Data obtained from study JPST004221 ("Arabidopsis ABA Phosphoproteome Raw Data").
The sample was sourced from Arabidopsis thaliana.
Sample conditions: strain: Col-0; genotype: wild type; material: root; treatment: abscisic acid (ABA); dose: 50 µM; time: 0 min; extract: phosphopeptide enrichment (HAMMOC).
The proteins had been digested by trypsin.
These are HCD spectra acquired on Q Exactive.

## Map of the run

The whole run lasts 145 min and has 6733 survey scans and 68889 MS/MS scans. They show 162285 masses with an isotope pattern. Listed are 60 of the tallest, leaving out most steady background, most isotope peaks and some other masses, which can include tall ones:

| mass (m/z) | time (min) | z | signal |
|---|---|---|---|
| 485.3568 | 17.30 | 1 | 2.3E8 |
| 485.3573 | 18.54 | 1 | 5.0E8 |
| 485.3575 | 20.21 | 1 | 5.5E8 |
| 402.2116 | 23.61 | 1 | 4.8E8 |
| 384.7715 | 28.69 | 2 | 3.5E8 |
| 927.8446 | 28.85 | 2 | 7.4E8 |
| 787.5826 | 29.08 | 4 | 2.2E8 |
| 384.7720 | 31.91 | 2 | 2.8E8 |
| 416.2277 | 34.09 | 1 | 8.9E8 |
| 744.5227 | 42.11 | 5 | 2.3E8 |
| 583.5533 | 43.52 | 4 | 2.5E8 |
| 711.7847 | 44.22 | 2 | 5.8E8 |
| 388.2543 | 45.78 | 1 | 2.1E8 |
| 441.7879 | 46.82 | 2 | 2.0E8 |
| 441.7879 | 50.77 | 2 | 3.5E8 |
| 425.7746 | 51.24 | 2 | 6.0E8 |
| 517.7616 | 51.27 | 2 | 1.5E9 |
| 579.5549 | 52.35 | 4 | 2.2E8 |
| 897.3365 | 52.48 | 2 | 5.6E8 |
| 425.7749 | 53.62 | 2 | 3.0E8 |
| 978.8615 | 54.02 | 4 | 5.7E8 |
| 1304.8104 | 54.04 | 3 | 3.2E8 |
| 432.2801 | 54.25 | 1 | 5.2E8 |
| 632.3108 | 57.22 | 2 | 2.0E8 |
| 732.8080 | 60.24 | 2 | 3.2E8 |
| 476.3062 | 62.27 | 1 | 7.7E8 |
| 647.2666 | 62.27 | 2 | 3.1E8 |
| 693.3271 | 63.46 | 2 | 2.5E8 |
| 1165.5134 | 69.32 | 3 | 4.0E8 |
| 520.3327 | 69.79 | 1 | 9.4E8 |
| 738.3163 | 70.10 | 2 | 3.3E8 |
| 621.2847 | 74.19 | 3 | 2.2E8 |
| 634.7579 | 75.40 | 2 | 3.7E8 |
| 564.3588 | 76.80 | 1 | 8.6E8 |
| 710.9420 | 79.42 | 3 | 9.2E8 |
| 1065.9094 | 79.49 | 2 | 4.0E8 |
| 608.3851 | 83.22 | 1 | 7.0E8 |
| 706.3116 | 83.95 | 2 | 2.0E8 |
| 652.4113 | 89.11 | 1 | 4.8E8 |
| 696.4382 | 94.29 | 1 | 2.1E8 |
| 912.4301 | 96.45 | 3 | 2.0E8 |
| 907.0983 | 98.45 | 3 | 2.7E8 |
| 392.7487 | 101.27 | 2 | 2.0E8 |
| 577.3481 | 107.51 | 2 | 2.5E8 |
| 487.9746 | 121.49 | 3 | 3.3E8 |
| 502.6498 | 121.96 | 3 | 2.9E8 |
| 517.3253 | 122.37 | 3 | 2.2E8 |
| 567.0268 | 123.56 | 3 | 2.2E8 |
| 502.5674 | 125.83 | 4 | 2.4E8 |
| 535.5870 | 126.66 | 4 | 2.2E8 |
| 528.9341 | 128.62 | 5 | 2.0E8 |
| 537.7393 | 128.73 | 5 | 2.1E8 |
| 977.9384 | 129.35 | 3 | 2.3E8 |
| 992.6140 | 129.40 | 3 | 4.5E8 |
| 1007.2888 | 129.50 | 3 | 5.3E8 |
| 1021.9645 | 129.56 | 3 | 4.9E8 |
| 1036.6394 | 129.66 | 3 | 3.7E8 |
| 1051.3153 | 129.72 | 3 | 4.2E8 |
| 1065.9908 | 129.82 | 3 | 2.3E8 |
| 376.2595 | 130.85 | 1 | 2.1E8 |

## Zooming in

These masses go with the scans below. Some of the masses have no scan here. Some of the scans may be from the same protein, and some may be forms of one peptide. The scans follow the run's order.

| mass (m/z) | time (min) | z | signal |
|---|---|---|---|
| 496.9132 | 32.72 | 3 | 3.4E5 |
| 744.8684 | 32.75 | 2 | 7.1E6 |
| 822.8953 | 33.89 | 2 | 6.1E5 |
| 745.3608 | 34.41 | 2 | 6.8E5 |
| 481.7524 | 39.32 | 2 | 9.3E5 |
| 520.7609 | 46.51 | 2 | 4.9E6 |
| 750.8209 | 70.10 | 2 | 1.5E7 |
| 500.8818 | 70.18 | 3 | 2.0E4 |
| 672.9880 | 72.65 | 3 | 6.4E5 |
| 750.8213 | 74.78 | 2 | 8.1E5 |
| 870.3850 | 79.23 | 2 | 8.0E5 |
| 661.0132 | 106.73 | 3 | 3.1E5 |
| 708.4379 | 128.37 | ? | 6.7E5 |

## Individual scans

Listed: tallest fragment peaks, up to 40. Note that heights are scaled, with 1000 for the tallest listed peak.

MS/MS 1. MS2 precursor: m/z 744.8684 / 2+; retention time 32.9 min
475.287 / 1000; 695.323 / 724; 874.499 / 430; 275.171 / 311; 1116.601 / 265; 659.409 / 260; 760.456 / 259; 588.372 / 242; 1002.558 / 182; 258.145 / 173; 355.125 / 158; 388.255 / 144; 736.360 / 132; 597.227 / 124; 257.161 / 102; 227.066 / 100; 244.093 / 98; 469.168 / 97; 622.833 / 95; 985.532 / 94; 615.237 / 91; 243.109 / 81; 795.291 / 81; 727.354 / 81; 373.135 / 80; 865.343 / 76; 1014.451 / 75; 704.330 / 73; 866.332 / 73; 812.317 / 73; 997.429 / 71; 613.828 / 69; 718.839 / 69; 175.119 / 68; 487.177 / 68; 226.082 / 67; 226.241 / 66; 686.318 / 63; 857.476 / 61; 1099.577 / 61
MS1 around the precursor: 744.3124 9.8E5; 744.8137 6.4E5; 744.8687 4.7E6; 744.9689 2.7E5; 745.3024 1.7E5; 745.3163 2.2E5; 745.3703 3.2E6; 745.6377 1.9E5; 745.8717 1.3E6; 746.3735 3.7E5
First choice: EDQNQNTAISIQK
Match confidence: 0.99
From: Pectinesterase/pectinesterase inhibitor 18 (PME18, Q1JPL7)
Ions assigned: b2-H2O+ (227.066); internal-QN (243.109); internal-DQ (244.093); y2-H2O+ (257.161); y2-NH3+ (258.145); y2+ (275.171); b3-H2O+ (355.125); b3+ (373.135); y3+ (388.255); b4-H2O+ (469.168); y4+ (475.287); b4+ (487.177); y5+ (588.372); b5-H2O+ (597.227); y11-H2O++ (613.828); b5+ (615.237); y11++ (622.833); y6+ (659.409); precursor-NH3++ (736.360); y7+ (760.456); b7-H2O+ (812.317); y8-NH3+ (857.476); y8+ (874.499); y9-NH3+ (985.532); b9-NH3+ (997.429); y9+ (1002.558); b9+ (1014.451); y10-NH3+ (1099.577); y10+ (1116.601)

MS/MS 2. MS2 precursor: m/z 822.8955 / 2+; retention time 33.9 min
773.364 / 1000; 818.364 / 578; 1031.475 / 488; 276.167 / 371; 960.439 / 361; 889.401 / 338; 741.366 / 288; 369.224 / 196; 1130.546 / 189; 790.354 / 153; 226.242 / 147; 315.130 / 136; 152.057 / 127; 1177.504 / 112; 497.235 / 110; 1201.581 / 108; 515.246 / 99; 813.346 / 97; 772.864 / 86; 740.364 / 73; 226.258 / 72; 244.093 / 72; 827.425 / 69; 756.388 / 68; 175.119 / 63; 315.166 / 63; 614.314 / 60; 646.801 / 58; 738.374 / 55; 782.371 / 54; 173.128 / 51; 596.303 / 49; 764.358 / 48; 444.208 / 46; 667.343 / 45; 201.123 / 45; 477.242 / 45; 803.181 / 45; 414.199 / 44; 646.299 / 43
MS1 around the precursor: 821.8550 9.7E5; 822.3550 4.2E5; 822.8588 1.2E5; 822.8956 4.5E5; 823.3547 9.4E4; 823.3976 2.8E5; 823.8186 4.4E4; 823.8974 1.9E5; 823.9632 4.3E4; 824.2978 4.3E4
First choice: TVNEAVAAAPENSN(deam)TR
Match confidence: 0.55
Other contenders: TVNEAVAAAPEN(deam)SNTR (prob. 0.40)
From: Pectinesterase/pectinesterase inhibitor 18 (PME18, Q1JPL7)
Ions assigned, taking the likeliest candidate: a2+ (173.128); y1+ (175.119); b2+ (201.123); internal-NE (244.093); y2+ (276.167); internal-NEA (315.130); b3+ (315.166); internal-VNEA (414.199); b4+ (444.208); b5-H2O+ (497.235); b5+ (515.246); b6-H2O+ (596.303); b6+ (614.314); b7-H2O+ (667.343); b8-H2O+ (738.374); b8+ (756.388); y7+ (818.364); b9+ (827.425); y8+ (889.401); y9+ (960.439); y10+ (1031.475); y11+ (1130.546); y12+ (1201.581)

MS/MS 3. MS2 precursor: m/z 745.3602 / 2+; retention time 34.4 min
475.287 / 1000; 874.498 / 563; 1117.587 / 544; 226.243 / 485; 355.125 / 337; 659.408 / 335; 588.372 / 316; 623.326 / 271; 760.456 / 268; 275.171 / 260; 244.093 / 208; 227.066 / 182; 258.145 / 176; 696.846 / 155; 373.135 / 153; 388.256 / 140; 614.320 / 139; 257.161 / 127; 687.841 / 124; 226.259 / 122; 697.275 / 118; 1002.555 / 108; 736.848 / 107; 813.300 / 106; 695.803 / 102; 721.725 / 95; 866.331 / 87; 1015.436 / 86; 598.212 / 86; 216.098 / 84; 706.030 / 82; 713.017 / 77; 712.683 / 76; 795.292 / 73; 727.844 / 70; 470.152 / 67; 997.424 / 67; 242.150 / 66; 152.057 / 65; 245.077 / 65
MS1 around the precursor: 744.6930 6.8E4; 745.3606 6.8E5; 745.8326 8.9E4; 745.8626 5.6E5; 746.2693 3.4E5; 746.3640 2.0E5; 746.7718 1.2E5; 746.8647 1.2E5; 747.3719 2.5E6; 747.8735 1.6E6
Relative to scan 1, this peptide measures about 0.98 Da heavier. Recurring here: that scan's y2+, y3+, y4+, y5+, y6+, y7+, y8+ and y9+. Shifted by that mass, divided by the ion's charge: that scan's b9+ to 1015.436, y10+ to 1117.587, y11++ to 623.326.
First choice: EDQN(deam)QNTAISIQK
Match confidence: 0.99
From: Pectinesterase/pectinesterase inhibitor 18 (PME18, Q1JPL7)
Ions assigned: internal-NT (216.098); b2-H2O+ (227.066); internal-IQ (242.150); internal-DQ (244.093); b2+ (245.077); y2-H2O+ (257.161); y2-NH3+ (258.145); y2+ (275.171); b3-H2O+ (355.125); b3+ (373.135); y3+ (388.256); b4-H2O+ (470.152); y4+ (475.287); y5+ (588.372); b5-H2O+ (598.212); y11-H2O++ (614.320); y11++ (623.326); y6+ (659.408); precursor-NH3++ (736.848); y7+ (760.456); b7-H2O+ (813.300); y8+ (874.498); b9-H2O+ (997.424); y9+ (1002.555); b9+ (1015.436); y10+ (1117.587)

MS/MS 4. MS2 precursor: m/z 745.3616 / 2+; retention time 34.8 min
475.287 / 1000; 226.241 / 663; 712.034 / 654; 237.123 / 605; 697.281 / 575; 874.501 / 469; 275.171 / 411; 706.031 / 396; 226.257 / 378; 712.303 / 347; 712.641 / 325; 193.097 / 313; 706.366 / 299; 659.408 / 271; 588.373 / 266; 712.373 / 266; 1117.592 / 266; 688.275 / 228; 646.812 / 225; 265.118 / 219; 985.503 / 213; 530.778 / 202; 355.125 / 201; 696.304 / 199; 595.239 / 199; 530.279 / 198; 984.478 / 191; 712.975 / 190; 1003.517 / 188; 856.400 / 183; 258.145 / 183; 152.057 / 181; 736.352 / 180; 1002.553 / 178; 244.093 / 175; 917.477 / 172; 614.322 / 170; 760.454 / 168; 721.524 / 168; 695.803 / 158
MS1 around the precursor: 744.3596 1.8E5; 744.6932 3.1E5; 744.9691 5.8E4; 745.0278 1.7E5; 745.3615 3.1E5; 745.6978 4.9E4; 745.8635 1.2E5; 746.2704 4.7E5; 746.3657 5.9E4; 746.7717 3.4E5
Same precursor as scan 3 and at about the same time. Recurring here: that scan's y2+, y4+, y5+, y6+, y7+, y8+, y9+ and y10+.
First choice: EDQN(deam)QNTAISIQK
Match confidence: 0.98
From: Pectinesterase/pectinesterase inhibitor 18 (PME18, Q1JPL7)
Ions assigned: y2-NH3+ (258.145); y2+ (275.171); b3-H2O+ (355.125); y4+ (475.287); y5+ (588.373); y11-H2O++ (614.322); y6+ (659.408); precursor-H2O++ (736.352); y7+ (760.454); y8+ (874.501); y9+ (1002.553); y10+ (1117.592)

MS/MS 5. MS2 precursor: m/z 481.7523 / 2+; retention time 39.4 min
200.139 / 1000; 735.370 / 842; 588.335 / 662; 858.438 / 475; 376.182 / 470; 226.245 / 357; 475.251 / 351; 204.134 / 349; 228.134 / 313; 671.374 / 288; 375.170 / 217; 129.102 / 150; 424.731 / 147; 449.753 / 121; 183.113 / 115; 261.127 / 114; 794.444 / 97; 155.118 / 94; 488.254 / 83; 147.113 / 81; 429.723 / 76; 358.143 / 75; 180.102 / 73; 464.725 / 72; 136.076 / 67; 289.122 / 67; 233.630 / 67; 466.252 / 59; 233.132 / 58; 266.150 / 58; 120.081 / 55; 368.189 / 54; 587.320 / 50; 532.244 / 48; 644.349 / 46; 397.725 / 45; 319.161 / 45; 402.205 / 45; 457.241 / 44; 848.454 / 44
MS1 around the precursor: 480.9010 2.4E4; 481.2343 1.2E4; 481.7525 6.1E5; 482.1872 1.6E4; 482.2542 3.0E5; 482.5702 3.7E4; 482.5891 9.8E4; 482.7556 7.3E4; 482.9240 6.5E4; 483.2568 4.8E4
First choice: NLM(ox)LVGDGK
Match confidence: 0.99
From: Pectinesterase/pectinesterase inhibitor 18 (PME18, Q1JPL7)
Ions assigned: y1-H2O+ (129.102); y1+ (147.113); a2+ (200.139); y2+ (204.134); b2+ (228.134); internal-LM(ox)-CO (233.132); internal-LM(ox) (261.127); y3+ (319.161); b3-NH3+ (358.143); y7++ (368.189); b3+ (375.170); y4+ (376.182); y8++ (424.731); precursor-CH4SO++ (449.753); y5-H2O+ (457.241); y5+ (475.251); b4+ (488.254); b5+ (587.320); y6+ (588.335); b6+ (644.349); y7-CH4SO+ (671.374); y7+ (735.370); y8+ (848.454)

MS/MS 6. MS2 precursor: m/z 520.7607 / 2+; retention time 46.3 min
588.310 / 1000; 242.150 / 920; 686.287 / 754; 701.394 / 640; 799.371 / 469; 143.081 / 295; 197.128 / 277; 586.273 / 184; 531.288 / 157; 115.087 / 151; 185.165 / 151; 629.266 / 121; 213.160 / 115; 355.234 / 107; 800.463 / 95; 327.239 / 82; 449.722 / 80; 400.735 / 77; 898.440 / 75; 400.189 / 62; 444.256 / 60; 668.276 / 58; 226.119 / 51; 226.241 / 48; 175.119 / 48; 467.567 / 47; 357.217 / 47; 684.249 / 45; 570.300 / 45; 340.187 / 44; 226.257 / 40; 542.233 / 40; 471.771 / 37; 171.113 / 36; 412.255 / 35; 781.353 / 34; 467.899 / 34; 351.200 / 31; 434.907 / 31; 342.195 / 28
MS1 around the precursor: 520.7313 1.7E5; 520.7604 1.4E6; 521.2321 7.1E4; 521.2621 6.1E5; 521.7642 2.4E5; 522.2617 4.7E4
First choice: AAVLGSSLS(ph)R
Match confidence: 0.80
Other contenders: AAVLGSS(ph)LSR (prob. 0.15)
From: Pumilio homolog 2 (APUM2, Q9ZW06) (or a close relative)
Ions assigned, taking the likeliest candidate: a2+ (115.087); b2+ (143.081); internal-AV (171.113); y1+ (175.119); internal-VL-CO (185.165); internal-VL (213.160); b3+ (242.150); a4+ (327.239); y7-H3PO4++ (351.200); b4+ (355.234); y7++ (400.189); y8-H3PO4++ (400.735); b5+ (412.255); y4-H3PO4+ (444.256); y8++ (449.722); precursor-H3PO4++ (471.771); y5-H3PO4+ (531.288); y4+ (542.233); y6-H3PO4+ (588.310); y5+ (629.266); y6-H2O+ (668.276); y6+ (686.287); y7-H3PO4+ (701.394); y7-H2O+ (781.353); y7+ (799.371); y8-H3PO4+ (800.463); y8+ (898.440)

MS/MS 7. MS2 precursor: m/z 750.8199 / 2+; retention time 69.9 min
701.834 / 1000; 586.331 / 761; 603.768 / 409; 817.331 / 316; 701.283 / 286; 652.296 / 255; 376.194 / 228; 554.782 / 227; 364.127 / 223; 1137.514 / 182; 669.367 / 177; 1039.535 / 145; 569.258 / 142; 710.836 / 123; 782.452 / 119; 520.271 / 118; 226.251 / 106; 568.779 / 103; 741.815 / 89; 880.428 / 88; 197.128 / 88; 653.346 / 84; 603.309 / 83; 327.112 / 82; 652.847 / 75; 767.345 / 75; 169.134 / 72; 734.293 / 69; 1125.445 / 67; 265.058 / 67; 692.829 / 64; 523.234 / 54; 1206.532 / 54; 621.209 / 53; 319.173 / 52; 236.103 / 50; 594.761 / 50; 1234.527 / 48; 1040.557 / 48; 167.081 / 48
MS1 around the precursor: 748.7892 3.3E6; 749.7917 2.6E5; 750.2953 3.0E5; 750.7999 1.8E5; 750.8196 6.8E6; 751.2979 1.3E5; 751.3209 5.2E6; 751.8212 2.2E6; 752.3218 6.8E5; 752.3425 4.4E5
First choice: VPS(ph)PC(cam)LT(ph)PIGSGR
Match confidence: 0.99
From: Pumilio homolog 2 (APUM2, Q9ZW06) (or a close relative)
Ions assigned: a2+ (169.134); b2+ (197.128); internal-PS(ph) (265.058); y3+ (319.173); b3+ (364.127); y4+ (376.194); y10-H3PO4++ (520.271); b5-H3PO4+ (523.234); y10++ (569.258); y6+ (586.331); y11-H3PO4++ (603.768); b5+ (621.209); y12-H3PO4++ (652.296); y7-H3PO4+ (669.367); y12++ (701.283); precursor-H3PO4++ (701.834); b6+ (734.293); precursor-H2O++ (741.815); y7+ (767.345); y8-H3PO4+ (782.452); b7-H3PO4+ (817.331); y8+ (880.428); y10-H3PO4+ (1039.535); b9+ (1125.445); y10+ (1137.514); y11-H3PO4+ (1206.532)

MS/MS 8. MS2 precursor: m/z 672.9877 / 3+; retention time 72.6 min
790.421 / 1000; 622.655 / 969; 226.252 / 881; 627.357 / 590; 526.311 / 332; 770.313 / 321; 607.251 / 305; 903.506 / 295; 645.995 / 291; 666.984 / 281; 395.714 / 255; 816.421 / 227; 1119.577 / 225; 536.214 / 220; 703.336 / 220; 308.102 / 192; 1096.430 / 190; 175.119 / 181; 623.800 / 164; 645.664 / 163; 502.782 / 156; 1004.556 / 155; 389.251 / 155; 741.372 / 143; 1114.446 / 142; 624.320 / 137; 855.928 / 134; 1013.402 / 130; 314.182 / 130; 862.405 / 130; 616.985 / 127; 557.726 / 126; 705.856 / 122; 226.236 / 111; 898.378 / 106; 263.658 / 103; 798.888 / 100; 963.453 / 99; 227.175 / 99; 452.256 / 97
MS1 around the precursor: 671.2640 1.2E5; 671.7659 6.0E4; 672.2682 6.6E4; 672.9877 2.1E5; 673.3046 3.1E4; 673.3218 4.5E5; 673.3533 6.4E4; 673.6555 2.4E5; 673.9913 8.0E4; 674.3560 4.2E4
First choice: C(triox)RIDAYQDTLYTHTLR
Match confidence: 0.85
From: Pectinesterase/pectinesterase inhibitor 18 (PME18, Q1JPL7)
Ions assigned: y1+ (175.119); y4++ (263.658); b2+ (308.102); y5++ (314.182); y3+ (389.251); y6++ (395.714); y7++ (452.256); y8++ (502.782); y4+ (526.311); b4+ (536.214); b9++ (557.726); b5+ (607.251); y15+++ (622.655); y10++ (624.320); y5+ (627.357); precursor-H2O+++ (666.984); y11++ (705.856); y12++ (741.372); b6+ (770.313); y6+ (790.421); y13++ (798.888); b7+ (898.378); y7+ (903.506); y8+ (1004.556); b8+ (1013.402); b9-H2O+ (1096.430); b9+ (1114.446); y9+ (1119.577)

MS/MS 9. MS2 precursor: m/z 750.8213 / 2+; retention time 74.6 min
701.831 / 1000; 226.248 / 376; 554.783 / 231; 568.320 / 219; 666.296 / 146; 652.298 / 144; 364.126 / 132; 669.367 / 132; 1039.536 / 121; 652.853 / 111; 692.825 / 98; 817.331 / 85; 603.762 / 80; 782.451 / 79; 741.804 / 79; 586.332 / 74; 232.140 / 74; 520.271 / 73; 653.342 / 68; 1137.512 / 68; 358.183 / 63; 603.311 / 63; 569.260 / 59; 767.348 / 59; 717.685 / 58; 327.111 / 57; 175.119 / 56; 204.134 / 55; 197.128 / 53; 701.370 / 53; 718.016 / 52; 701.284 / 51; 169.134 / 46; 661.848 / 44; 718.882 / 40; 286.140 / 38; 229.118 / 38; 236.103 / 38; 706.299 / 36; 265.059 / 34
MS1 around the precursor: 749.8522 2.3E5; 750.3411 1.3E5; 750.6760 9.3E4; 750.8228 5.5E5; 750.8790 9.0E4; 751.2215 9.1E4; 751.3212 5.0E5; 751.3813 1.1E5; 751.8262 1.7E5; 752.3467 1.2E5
The same precursor as scan 7, but 5 min later. A modification may sit on another residue here, which would move the fragments between the two sites. Shared peaks include scan 7's b2+, b3+, y7+, y10+, y10++ and y12++.
First choice: VPS(ph)PC(cam)LTPIGS(ph)GR
Match confidence: 0.98
From: Pumilio homolog 2 (APUM2, Q9ZW06) (or a close relative)
Ions assigned: a2+ (169.134); y1+ (175.119); b2+ (197.128); y2+ (232.140); internal-PS(ph) (265.059); y4-H3PO4+ (358.183); b3+ (364.126); y10-H3PO4++ (520.271); y6-H3PO4+ (568.320); y10++ (569.260); y12-H3PO4++ (652.298); y6+ (666.296); y7-H3PO4+ (669.367); y12++ (701.284); precursor-H3PO4++ (701.831); y7+ (767.348); y8-H3PO4+ (782.451); b7-H2O+ (817.331); y10-H3PO4+ (1039.536); y10+ (1137.512)

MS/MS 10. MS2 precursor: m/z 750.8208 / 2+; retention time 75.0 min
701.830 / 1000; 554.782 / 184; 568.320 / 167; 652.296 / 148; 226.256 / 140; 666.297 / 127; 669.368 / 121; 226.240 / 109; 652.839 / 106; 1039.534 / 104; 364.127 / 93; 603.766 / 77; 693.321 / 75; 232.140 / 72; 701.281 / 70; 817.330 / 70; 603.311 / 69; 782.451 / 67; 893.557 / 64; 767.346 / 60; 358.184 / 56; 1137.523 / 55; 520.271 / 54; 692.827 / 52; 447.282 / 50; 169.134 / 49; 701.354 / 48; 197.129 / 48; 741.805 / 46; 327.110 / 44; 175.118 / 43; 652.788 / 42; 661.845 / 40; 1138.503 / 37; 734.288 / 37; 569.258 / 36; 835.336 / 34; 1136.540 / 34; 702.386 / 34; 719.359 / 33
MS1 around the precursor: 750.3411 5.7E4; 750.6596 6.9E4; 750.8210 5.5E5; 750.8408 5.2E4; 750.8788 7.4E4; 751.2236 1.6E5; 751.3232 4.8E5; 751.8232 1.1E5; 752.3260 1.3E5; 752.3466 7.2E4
Same precursor as scan 9 and at about the same time. Recurring here: scan 9's b3+, y1+, y2+, y6+, y7+, y10+, y10++ and y12++.
First choice: VPS(ph)PC(cam)LTPIGS(ph)GR
Match confidence: 0.99
From: Pumilio homolog 2 (APUM2, Q9ZW06) (or a close relative)
Ions assigned: a2+ (169.134); y1+ (175.118); b2+ (197.129); y2+ (232.140); y4-H3PO4+ (358.184); b3+ (364.127); y10-H3PO4++ (520.271); y6-H3PO4+ (568.320); y10++ (569.258); y11-H3PO4++ (603.766); y12-H3PO4++ (652.296); y6+ (666.297); y7-H3PO4+ (669.368); y12++ (701.281); precursor-H3PO4++ (701.830); b6+ (734.288); precursor-H2O++ (741.805); y7+ (767.346); y8-H3PO4+ (782.451); b7-H2O+ (817.330); b7+ (835.336); y10-H3PO4+ (1039.534); y10+ (1137.523)

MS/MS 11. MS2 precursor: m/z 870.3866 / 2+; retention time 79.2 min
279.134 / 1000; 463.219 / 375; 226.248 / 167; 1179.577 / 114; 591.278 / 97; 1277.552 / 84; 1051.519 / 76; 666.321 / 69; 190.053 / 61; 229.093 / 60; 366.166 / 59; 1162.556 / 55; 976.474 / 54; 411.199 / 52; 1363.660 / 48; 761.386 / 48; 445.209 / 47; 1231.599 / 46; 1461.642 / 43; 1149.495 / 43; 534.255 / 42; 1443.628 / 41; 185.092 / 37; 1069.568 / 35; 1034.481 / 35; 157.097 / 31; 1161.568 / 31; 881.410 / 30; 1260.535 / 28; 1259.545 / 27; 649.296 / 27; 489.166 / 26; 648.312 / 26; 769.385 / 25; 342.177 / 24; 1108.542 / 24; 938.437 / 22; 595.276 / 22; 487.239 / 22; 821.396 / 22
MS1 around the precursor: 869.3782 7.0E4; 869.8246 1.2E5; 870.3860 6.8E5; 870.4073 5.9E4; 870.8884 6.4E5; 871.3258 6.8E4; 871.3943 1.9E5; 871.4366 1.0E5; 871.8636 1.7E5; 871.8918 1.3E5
First choice: NNLS(ph)PSASQGIGAPSPY
Match confidence: 0.95
From: Pumilio homolog 2 (APUM2, Q9ZW06) (or a close relative)
Ions assigned: internal-PS-CO (157.097); internal-PS (185.092); b2+ (229.093); y2+ (279.134); b3+ (342.177); y3+ (366.166); b4-H3PO4+ (411.199); y4-H2O+ (445.209); y4+ (463.219); y5+ (534.255); y6+ (591.278); b7-H3PO4+ (666.321); y8+ (761.386); precursor-H3PO4++ (821.396); b9-H3PO4+ (881.410); b10-H3PO4+ (938.437); y10+ (976.474); b11-H3PO4+ (1051.519); b12-H3PO4+ (1108.542); b11+ (1149.495); b13-H3PO4+ (1179.577); y13+ (1231.599); b13-H2O+ (1259.545); b13-NH3+ (1260.535); b13+ (1277.552); b15-H3PO4+ (1363.660); b15-H2O+ (1443.628); b15+ (1461.642)

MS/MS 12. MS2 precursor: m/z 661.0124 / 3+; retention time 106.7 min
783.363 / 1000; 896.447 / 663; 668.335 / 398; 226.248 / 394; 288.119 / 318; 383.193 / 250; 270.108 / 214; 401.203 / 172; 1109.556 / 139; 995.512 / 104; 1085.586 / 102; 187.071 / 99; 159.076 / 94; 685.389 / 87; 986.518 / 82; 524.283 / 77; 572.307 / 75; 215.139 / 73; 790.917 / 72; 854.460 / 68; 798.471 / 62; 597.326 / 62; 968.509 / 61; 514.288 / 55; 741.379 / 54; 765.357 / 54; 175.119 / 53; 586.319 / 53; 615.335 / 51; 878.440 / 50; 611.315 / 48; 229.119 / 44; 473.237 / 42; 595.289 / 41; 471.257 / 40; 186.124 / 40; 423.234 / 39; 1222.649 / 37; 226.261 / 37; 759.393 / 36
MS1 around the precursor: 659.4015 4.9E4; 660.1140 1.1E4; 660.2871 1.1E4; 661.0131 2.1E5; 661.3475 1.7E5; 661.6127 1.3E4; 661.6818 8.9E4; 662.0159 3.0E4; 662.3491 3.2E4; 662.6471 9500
First choice: DATIITGSLNVIDGSTTFR
Match confidence: 0.99
From: Pectinesterase/pectinesterase inhibitor 18 (PME18, Q1JPL7)
Ions assigned: a2+ (159.076); y1+ (175.119); b2+ (187.071); internal-TI (215.139); internal-ID (229.119); b3-H2O+ (270.108); b3+ (288.119); b4-H2O+ (383.193); b4+ (401.203); y3+ (423.234); b5+ (514.288); y4+ (524.283); b6-H2O+ (597.326); y5+ (611.315); b6+ (615.335); y6+ (668.335); b8-H2O+ (741.379); b8+ (759.393); y7-H2O+ (765.357); y7+ (783.363); y15++ (790.917); b9-H2O+ (854.460); y8-H2O+ (878.440); y8+ (896.447); b10-H2O+ (968.509); b10+ (986.518); y9+ (995.512); b11+ (1085.586); y10+ (1109.556); y11+ (1222.649)

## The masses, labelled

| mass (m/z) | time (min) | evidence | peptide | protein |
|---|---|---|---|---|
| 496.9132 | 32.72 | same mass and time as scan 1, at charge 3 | EDQNQNTAISIQK | PME18 |
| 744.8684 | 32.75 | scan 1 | EDQNQNTAISIQK | PME18 |
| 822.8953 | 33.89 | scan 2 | TVNEAVAAAPENSN(deam)TR (site uncertain) | PME18 |
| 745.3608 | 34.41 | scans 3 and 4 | EDQN(deam)QNTAISIQK | PME18 |
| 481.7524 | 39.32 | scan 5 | NLM(ox)LVGDGK | PME18 |
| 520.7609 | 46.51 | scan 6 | AAVLGSSLS(ph)R (site uncertain) | APUM2 (or a close relative) |
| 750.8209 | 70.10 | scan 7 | VPS(ph)PC(cam)LT(ph)PIGSGR | APUM2 (or a close relative) |
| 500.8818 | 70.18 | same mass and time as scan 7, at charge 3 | VPS(ph)PC(cam)LT(ph)PIGSGR | APUM2 (or a close relative) |
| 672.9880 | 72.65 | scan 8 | C(triox)RIDAYQDTLYTHTLR | PME18 |
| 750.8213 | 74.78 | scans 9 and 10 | VPS(ph)PC(cam)LTPIGS(ph)GR | APUM2 (or a close relative) |
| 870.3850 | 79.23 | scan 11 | NNLS(ph)PSASQGIGAPSPY | APUM2 (or a close relative) |
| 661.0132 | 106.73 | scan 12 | DATIITGSLNVIDGSTTFR | PME18 |
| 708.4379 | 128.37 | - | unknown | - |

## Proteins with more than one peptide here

- Scans 1, 2, 3, 4, 5, 8 and 12: 5 peptides of Pectinesterase/pectinesterase inhibitor 18 (PME18, Q1JPL7). These scans cover residues 259-274, 296-323, 367-382 and 429-441 of its 557 residues.
- Scans 6, 7, 9, 10 and 11: 3 peptides of Pumilio homolog 2 (APUM2, Q9ZW06). These scans cover residues 238-254, 257-266 and 278-290 of its 972 residues. Each could also come from a close relative.